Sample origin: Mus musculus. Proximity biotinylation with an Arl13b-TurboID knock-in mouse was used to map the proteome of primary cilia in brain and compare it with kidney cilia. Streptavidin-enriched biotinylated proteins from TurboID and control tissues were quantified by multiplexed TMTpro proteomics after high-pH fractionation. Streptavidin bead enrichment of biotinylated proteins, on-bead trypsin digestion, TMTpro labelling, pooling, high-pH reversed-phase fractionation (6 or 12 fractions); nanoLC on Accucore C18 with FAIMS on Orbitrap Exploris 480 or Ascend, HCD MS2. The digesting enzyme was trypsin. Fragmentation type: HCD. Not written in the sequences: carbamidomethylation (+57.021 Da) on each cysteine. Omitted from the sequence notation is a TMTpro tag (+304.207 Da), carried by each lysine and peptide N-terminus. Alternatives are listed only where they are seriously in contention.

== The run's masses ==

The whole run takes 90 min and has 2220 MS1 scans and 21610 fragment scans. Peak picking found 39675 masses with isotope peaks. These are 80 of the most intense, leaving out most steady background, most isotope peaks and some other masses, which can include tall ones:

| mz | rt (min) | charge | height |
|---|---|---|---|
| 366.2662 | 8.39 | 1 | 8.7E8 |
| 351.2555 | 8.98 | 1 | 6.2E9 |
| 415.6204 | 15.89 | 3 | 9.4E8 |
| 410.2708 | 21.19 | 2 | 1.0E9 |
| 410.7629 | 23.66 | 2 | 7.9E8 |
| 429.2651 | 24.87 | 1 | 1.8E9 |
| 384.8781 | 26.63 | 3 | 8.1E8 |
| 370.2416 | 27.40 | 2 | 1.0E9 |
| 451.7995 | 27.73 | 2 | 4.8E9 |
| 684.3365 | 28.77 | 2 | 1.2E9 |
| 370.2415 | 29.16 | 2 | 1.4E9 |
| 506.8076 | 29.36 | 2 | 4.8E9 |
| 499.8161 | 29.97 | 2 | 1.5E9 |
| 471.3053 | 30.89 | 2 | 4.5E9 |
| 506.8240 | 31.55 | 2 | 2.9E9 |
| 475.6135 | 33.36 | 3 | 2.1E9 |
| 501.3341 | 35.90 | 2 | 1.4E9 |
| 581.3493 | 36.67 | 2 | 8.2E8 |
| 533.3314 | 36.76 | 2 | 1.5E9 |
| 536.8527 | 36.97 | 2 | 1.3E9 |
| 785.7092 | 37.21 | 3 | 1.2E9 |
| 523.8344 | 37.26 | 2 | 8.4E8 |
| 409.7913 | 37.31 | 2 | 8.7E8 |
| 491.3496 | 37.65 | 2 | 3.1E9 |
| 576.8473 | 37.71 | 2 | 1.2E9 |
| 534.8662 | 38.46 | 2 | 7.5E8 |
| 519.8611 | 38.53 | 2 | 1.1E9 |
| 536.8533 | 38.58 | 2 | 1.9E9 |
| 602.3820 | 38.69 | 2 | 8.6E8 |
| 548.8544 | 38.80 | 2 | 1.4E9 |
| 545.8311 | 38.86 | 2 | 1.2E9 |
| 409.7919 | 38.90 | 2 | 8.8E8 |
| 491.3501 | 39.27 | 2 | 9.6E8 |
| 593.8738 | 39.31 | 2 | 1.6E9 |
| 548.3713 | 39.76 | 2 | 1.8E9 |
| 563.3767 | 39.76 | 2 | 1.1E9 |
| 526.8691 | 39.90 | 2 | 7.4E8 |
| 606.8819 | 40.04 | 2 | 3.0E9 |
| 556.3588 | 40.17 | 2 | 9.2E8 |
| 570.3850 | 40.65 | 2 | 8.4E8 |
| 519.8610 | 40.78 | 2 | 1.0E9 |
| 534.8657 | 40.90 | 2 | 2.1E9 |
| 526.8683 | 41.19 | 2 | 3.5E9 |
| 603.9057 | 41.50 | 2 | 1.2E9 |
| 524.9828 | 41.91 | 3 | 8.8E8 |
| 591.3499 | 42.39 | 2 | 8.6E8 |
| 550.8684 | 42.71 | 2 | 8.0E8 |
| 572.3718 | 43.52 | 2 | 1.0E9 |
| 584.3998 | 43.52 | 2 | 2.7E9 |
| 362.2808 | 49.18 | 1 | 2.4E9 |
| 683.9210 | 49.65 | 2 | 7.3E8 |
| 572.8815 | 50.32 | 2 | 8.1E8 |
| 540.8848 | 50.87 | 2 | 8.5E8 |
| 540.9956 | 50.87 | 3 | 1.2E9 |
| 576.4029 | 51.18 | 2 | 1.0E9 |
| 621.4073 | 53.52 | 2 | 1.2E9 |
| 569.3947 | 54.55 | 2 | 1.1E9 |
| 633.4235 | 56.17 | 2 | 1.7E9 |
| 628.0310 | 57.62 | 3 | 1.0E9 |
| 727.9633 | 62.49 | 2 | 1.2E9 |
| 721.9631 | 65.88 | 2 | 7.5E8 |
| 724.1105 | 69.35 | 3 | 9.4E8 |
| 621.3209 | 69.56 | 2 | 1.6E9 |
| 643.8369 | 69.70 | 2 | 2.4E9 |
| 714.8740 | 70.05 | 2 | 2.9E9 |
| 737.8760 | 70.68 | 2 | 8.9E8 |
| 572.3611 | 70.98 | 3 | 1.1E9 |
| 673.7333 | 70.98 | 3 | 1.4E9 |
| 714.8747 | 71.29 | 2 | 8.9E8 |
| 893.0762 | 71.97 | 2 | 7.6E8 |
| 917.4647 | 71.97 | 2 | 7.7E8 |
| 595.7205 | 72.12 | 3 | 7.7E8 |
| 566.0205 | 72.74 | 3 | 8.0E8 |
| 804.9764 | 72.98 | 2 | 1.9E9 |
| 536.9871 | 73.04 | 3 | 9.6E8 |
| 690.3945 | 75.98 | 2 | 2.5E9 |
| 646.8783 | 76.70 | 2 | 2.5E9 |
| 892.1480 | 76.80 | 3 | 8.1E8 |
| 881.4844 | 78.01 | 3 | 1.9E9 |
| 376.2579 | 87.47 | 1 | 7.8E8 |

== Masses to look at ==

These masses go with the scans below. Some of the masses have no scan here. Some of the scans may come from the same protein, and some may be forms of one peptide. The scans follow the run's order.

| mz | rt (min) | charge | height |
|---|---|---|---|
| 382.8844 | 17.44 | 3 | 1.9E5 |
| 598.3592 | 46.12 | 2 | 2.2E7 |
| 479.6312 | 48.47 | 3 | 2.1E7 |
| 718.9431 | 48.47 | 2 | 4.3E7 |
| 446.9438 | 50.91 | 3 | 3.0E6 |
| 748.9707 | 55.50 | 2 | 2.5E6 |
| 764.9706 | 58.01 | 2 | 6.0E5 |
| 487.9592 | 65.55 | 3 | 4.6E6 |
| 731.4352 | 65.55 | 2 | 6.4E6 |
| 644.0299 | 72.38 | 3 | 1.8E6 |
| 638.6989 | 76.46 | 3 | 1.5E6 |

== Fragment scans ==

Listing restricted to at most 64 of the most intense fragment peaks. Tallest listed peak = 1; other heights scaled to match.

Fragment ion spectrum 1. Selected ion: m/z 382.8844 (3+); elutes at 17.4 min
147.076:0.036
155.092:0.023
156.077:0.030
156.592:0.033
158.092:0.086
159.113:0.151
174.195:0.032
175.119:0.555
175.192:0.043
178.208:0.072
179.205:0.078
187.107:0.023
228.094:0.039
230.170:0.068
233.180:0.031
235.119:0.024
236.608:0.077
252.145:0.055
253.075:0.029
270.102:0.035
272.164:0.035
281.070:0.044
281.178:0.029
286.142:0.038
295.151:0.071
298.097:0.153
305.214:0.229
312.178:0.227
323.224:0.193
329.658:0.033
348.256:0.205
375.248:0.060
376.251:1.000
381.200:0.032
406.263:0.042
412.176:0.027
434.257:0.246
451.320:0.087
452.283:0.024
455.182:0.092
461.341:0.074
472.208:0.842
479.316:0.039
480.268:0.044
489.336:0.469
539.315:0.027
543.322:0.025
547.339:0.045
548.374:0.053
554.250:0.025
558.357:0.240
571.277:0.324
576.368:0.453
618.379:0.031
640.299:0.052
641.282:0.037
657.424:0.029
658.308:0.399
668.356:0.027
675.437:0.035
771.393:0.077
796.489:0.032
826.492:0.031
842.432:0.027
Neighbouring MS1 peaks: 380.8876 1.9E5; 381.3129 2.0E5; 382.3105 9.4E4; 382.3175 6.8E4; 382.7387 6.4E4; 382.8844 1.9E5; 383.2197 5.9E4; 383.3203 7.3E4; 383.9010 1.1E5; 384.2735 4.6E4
First choice: ALSVCHR (prob. 99%)
Peak annotations: 156.592 (y2^2+), 158.092 (y1-NH3), 159.113 (internal SV-CO), 175.119 (y1), 187.107 (internal SV), 228.094 (y3-NH3^2+), 236.608 (y3^2+), 270.102 (internal CH-CO), 286.142 (y4^2+), 295.151 (y2-NH3), 298.097 (internal CH), 305.214 (tag ion), 312.178 (y2), 329.658 (y5^2+), 348.256 (a1), 376.251 (b1), 455.182 (y3-NH3), 461.341 (a2), 472.208 (y3), 489.336 (b2), 548.374 (a3), 554.250 (y4-NH3), 558.357 (b3-H2O), 571.277 (y4), 576.368 (b3), 640.299 (y5-H2O), 641.282 (y5-NH3), 657.424 (b4-H2O), 658.308 (y5), 675.437 (b4), 771.393 (y6)

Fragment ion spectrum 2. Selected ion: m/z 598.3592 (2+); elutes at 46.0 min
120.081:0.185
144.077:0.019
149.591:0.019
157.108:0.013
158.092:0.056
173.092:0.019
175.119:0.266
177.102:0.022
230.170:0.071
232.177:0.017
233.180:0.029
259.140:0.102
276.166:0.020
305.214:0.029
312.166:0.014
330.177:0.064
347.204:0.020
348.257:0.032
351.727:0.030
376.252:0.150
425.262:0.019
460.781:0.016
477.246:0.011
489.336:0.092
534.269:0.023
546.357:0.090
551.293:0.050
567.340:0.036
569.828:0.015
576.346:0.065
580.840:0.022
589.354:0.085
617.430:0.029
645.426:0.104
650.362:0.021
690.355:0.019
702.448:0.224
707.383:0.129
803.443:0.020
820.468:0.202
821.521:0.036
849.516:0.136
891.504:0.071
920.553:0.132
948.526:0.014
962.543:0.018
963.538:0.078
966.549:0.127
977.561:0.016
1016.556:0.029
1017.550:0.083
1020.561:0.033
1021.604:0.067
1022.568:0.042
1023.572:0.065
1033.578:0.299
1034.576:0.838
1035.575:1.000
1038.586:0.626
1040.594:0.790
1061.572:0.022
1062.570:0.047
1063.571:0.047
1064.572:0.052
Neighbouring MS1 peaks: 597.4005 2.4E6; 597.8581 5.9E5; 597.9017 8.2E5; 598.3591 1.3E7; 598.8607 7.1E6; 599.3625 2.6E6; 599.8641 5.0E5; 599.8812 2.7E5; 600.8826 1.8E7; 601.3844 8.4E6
First choice: ALGVGFATR (prob. 99%)
Peak annotations: 120.081 (immonium F), 157.108 (y1-H2O), 158.092 (y1-NH3), 175.119 (y1), 259.140 (y2-NH3), 276.166 (y2), 305.214 (tag ion), 330.177 (y3-NH3), 347.204 (y3), 348.257 (a1), 376.252 (b1), 477.246 (y4-NH3), 489.336 (b2), 534.269 (y5-NH3), 546.357 (b3), 551.293 (y5), 589.354 (parent-H2O^2+), 617.430 (a4), 645.426 (b4), 650.362 (y6), 690.355 (y7-NH3), 702.448 (b5), 707.383 (y7), 803.443 (y8-NH3), 820.468 (y8), 821.521 (a6), 849.516 (b6), 920.553 (b7), 1021.604 (b8)

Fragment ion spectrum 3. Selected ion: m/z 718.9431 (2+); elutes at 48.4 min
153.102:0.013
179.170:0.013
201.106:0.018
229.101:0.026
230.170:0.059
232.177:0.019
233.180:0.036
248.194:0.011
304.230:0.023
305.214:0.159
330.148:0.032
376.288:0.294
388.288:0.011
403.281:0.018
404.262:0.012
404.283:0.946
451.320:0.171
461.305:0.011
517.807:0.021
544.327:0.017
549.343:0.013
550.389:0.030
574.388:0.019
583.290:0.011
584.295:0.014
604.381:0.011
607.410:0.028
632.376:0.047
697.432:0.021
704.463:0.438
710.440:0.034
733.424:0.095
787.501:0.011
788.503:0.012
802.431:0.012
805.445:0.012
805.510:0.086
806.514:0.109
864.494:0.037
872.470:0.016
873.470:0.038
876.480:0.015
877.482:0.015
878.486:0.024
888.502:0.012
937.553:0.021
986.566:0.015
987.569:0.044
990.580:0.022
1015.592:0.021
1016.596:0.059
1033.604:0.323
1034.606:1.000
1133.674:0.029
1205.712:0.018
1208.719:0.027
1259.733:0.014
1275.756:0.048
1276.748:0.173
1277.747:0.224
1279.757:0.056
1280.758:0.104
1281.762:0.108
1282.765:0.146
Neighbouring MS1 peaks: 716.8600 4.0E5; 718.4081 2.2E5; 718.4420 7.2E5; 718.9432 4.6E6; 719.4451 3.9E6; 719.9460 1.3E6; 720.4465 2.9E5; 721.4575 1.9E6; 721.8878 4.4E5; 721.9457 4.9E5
First choice: VPMTPGVK (prob. 99%)
Peak annotations: 201.106 (internal PM-CO), 229.101 (internal PM), 305.214 (tag ion), 330.148 (internal PMT), 376.288 (a1), 404.283 (b1), 451.320 (y1), 550.389 (y2), 583.290 (internal PMTPGV), 604.381 (a3), 607.410 (y3), 632.376 (b3), 704.463 (y4), 733.424 (b4), 787.501 (y5-H2O), 805.510 (y5), 986.566 (b7), 1015.592 (y7-H2O), 1033.604 (y7)

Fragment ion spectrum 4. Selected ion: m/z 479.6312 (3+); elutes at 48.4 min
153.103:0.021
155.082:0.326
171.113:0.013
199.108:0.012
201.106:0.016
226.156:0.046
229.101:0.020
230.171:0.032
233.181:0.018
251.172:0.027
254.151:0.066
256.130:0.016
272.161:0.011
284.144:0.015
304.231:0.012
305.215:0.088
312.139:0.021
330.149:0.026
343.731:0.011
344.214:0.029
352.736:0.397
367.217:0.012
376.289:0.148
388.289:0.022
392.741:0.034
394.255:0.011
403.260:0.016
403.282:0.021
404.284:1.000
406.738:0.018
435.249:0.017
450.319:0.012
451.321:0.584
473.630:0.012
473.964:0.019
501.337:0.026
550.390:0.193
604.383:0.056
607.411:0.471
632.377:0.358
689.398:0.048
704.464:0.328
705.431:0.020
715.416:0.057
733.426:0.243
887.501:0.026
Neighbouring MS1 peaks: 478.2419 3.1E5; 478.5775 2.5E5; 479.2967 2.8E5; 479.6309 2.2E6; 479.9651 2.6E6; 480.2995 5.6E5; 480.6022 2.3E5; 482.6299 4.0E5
The same neutral mass as scan 3, at another charge and at about the same time. The peaks in common include scan 3's b1, b3, b4, y1, y2, y3 and y4.
First choice: VPMTPGVK (prob. 99%)
Peak annotations: 155.082 (internal PG), 171.113 (internal TP-CO), 199.108 (internal TP), 201.106 (internal PM-CO), 229.101 (internal PM), 254.151 (internal PGV), 256.130 (internal TPG), 305.215 (tag ion), 312.139 (internal PMT-H2O), 330.149 (internal PMT), 352.736 (y4^2+), 376.289 (a1), 394.255 (y5-H2O^2+), 403.260 (y5^2+), 404.284 (b1), 451.321 (y1), 473.630 (parent-H2O^3+), 473.964 (parent-H2O^3+ iso1), 501.337 (b2), 550.390 (y2), 604.383 (a3), 607.411 (y3), 632.377 (b3), 704.464 (y4), 705.431 (a4), 715.416 (b4-H2O), 733.426 (b4), 887.501 (b6)

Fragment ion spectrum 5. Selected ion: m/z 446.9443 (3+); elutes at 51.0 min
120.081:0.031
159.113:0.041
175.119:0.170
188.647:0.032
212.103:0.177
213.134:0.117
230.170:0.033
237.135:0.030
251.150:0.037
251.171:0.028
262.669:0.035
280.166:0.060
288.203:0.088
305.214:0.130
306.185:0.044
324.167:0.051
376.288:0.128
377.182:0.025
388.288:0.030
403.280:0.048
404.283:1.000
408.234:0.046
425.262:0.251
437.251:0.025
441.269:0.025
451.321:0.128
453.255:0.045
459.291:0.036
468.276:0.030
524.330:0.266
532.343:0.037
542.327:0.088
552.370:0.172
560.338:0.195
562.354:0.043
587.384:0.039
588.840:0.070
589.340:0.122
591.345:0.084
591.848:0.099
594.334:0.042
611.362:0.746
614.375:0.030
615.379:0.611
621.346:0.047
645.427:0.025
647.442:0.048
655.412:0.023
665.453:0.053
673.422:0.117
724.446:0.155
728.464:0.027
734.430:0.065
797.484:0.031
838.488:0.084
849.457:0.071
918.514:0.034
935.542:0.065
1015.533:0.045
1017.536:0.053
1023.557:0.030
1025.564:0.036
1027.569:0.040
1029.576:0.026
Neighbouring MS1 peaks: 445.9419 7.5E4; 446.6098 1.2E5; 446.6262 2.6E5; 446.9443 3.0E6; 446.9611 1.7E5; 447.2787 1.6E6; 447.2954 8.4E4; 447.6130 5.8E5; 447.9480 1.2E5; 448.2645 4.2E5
First choice: VPNISVHLR (prob. 99%)
Peak annotations: 175.119 (y1), 212.103 (internal PN), 213.134 (y3^2+), 237.135 (internal VH), 251.150 (internal HL), 262.669 (y4^2+), 280.166 (y7^3+), 288.203 (y2), 305.214 (tag ion), 306.185 (y5^2+), 324.167 (internal SVH), 376.288 (a1), 404.283 (b1), 408.234 (y3-NH3), 425.262 (y3), 437.251 (internal ISVH), 441.269 (parent-NH3^3+), 468.276 (y8^2+), 524.330 (y4), 587.384 (a3), 594.334 (y5-NH3), 611.362 (y5), 615.379 (b3), 724.446 (y6), 728.464 (b4), 797.484 (b5-H2O), 838.488 (y7), 918.514 (y8-NH3), 935.542 (y8)

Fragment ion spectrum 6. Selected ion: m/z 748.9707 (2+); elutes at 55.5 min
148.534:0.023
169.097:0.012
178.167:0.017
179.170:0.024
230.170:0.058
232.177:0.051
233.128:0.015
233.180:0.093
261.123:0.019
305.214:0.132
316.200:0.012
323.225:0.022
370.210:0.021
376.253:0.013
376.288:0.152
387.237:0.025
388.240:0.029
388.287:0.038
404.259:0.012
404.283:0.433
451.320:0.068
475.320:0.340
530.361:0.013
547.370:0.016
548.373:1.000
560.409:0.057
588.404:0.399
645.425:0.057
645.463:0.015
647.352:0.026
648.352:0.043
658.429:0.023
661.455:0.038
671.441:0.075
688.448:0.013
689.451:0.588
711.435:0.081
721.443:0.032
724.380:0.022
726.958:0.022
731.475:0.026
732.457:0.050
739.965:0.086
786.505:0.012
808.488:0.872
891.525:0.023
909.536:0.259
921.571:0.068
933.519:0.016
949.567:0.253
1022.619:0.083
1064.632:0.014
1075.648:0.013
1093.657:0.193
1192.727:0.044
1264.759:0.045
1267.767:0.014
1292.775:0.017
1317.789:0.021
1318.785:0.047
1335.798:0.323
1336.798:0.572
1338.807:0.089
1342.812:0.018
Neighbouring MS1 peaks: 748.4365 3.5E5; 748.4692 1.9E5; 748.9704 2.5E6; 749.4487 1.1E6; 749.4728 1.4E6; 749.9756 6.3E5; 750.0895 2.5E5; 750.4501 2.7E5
First choice: VALTPYPK (prob. 99%)
Peak annotations: 233.128 (internal PY-CO), 261.123 (internal PY), 305.214 (tag ion), 376.288 (a1), 404.283 (b1), 451.320 (y1), 475.320 (b2), 530.361 (y2-H2O), 548.373 (y2), 560.409 (a3), 588.404 (b3), 661.455 (a4), 671.441 (b4-H2O), 689.451 (b4), 711.435 (y3), 739.965 (parent-H2O^2+), 786.505 (b5), 808.488 (y4), 891.525 (y5-H2O), 909.536 (y5), 921.571 (a6), 949.567 (b6), 1022.619 (y6), 1075.648 (y7-H2O), 1093.657 (y7)

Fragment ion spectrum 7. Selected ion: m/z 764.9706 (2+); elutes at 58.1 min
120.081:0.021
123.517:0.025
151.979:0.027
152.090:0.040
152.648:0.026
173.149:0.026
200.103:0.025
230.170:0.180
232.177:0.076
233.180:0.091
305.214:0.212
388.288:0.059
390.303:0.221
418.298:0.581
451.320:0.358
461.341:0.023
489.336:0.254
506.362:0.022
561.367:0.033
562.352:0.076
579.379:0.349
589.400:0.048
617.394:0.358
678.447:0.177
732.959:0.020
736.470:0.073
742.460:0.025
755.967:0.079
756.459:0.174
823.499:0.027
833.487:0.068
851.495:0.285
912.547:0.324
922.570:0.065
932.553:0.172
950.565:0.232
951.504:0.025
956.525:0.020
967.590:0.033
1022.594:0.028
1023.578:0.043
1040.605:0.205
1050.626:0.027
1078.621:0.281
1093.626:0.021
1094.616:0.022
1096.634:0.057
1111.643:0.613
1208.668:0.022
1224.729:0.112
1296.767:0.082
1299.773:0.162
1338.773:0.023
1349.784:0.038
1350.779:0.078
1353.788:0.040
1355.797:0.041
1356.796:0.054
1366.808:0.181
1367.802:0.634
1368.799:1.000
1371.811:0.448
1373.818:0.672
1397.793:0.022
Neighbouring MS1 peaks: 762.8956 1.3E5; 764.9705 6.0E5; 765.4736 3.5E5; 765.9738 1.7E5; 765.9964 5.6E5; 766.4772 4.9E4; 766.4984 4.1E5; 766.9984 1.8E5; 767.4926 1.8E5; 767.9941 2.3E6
First choice: IAQFSVQK (prob. 99%)
Peak annotations: 120.081 (immonium F), 200.103 (internal AQ), 305.214 (tag ion), 390.303 (a1), 418.298 (b1), 451.320 (y1), 461.341 (a2), 489.336 (b2), 561.367 (y2-H2O), 562.352 (y2-NH3), 579.379 (y2), 589.400 (a3), 617.394 (b3), 678.447 (y3), 755.967 (parent-H2O^2+), 756.459 (parent-NH3^2+), 823.499 (a5), 833.487 (b5-H2O), 851.495 (b5), 912.547 (y5), 922.570 (a6), 932.553 (b6-H2O), 950.565 (b6), 1022.594 (y6-H2O), 1023.578 (y6-NH3), 1040.605 (y6), 1050.626 (a7), 1078.621 (b7), 1093.626 (y7-H2O), 1094.616 (y7-NH3), 1111.643 (y7)

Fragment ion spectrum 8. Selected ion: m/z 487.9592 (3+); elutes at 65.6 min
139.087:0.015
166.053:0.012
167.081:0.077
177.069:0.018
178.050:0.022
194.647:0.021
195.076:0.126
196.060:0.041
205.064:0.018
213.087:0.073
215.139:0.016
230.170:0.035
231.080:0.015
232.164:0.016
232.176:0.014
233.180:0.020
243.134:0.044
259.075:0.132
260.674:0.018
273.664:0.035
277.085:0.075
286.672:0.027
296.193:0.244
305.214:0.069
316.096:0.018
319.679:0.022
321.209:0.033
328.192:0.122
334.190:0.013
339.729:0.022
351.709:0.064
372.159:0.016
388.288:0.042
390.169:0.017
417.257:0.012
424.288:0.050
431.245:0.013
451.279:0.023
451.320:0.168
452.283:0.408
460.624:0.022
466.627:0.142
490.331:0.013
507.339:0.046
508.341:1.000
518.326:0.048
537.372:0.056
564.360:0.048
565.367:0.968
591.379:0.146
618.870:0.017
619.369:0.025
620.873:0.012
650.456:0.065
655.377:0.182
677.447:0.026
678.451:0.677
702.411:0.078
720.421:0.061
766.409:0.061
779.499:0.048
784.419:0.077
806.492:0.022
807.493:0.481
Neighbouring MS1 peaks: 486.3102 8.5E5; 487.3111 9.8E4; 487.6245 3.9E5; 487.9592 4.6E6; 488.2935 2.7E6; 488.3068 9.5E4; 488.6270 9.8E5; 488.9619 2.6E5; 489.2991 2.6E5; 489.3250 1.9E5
First choice: FLLEM(ox)GK (prob. 99%)
Peak annotations: 177.069 (internal M(ox)G-CO), 205.064 (internal M(ox)G), 215.139 (internal LE-CO), 243.134 (internal LE), 259.075 (internal EM(ox)-H2O), 277.085 (internal EM(ox)), 296.193 (y3-CH4SO^2+), 305.214 (tag ion), 319.679 (y3-NH3^2+), 328.192 (y3^2+), 372.159 (internal LEM(ox)-H2O), 390.169 (internal LEM(ox)), 424.288 (a1), 451.320 (y1), 452.283 (b1), 466.627 (parent-CH4SO^3+), 490.331 (y2-H2O), 508.341 (y2), 537.372 (a2), 565.367 (b2), 591.379 (y3-CH4SO), 650.456 (a3), 655.377 (y3), 678.451 (b3), 720.421 (y4-CH4SO), 766.409 (y4-H2O), 779.499 (a4), 784.419 (y4), 807.493 (b4)

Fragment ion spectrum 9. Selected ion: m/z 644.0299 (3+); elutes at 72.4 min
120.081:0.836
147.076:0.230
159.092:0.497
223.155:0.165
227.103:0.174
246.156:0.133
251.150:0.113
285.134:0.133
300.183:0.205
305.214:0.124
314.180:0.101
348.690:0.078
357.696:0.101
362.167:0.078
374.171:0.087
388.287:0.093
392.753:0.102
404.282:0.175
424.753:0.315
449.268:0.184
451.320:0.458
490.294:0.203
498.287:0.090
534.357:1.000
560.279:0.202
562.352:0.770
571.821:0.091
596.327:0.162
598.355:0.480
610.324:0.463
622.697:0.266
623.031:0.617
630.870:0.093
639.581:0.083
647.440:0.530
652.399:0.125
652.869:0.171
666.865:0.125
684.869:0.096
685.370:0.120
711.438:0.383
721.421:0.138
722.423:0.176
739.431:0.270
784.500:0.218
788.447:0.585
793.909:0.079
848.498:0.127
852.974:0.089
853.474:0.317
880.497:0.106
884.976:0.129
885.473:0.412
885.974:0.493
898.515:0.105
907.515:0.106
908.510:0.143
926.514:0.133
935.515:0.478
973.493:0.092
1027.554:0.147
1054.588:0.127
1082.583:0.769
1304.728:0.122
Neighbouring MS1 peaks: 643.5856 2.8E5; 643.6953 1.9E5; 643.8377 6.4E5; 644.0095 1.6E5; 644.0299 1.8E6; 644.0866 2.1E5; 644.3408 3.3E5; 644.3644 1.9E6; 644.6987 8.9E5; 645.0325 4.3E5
First choice: GSIPEFFHIM(ox)K (prob. 99%)
Peak annotations: 120.081 (immonium F), 223.155 (internal HI-CO), 227.103 (internal PE), 251.150 (internal HI), 285.134 (internal FH), 305.214 (tag ion), 374.171 (internal PEF), 392.753 (y4-CH4SO^2+), 424.753 (y4^2+), 449.268 (b2), 451.320 (y1), 498.287 (y5^2+), 534.357 (a3), 562.352 (b3), 571.821 (y6^2+), 598.355 (y2), 610.324 (b8^2+), 622.697 (parent-CH4SO^3+), 647.440 (y3-CH4SO), 652.869 (y8-CH4SO^2+), 666.865 (b9^2+), 684.869 (y8^2+), 685.370 (y8^2+ iso1), 711.438 (y3), 784.500 (y4-CH4SO), 788.447 (b5), 848.498 (y4), 907.515 (a6), 935.515 (b6), 1054.588 (a7), 1082.583 (b7), 1304.728 (y8-CH4SO)

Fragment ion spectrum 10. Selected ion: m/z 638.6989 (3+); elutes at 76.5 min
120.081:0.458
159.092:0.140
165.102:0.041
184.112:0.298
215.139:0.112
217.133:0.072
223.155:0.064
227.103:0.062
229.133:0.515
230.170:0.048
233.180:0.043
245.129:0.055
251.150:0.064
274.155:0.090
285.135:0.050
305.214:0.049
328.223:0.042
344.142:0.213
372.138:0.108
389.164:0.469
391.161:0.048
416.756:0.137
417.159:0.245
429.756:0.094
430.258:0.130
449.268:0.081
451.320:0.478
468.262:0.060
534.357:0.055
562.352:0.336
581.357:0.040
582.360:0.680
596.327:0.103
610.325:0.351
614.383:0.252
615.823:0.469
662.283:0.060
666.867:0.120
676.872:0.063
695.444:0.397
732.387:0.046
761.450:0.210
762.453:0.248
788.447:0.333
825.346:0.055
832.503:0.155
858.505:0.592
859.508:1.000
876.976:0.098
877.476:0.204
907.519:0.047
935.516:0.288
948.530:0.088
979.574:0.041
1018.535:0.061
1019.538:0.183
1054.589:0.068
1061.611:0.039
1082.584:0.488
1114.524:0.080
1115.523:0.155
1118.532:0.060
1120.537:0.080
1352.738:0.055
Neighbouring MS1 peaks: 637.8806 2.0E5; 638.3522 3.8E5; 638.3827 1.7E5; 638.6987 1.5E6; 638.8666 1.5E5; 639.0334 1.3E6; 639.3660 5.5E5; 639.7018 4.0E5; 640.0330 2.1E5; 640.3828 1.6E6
Relative to scan 9, the neutral mass is about 15.99 Da lighter. Recurring here: that scan's b2, b3, b5, b6, b7, b8^2+, b9^2+ and y1. Moved by the same mass, divided by the ion's charge: scan 9's y2 to 582.360, y3 to 695.444, y4 to 832.503, y4^2+ to 416.756, y8^2+ to 676.872.
First choice: GSIPEFFHIMK (prob. 99%)
Peak annotations: 120.081 (immonium F), 305.214 (tag ion), 416.756 (y4^2+), 449.268 (b2), 451.320 (y1), 534.357 (a3), 562.352 (b3), 582.360 (y2), 610.325 (b8^2+), 666.867 (b9^2+), 676.872 (y8^2+), 695.444 (y3), 732.387 (b10^2+), 788.447 (b5), 832.503 (y4), 907.519 (a6), 935.516 (b6), 979.574 (y5), 1054.589 (a7), 1082.584 (b7), 1352.738 (y8)

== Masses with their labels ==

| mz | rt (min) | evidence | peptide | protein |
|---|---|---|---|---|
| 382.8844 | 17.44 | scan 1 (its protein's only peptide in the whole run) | ALSVCHR | Sdhc (rests on one peptide) |
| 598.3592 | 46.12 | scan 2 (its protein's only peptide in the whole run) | ALGVGFATR | Fabp7 (rests on one peptide) |
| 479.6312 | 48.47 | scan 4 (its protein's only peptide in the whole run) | VPMTPGVK | Atp2a2 (rests on one peptide) |
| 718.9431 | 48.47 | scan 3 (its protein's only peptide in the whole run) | VPMTPGVK | Atp2a2 (rests on one peptide) |
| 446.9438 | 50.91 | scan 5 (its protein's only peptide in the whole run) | VPNISVHLR | Trappc11 (rests on one peptide) |
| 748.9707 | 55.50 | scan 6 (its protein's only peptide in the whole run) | VALTPYPK | Spg11 (rests on one peptide) |
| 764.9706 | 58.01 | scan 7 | IAQFSVQK | Hspa4 |
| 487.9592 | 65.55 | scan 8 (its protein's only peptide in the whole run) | FLLEM(ox)GK | Sv2b (rests on one peptide) |
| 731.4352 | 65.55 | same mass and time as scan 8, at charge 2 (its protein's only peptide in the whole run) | FLLEM(ox)GK | Sv2b (rests on one peptide) |
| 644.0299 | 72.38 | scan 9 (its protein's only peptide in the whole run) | GSIPEFFHIM(ox)K | Aasdhppt (rests on one peptide) |
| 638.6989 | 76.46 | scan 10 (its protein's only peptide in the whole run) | GSIPEFFHIMK | Aasdhppt (rests on one peptide) |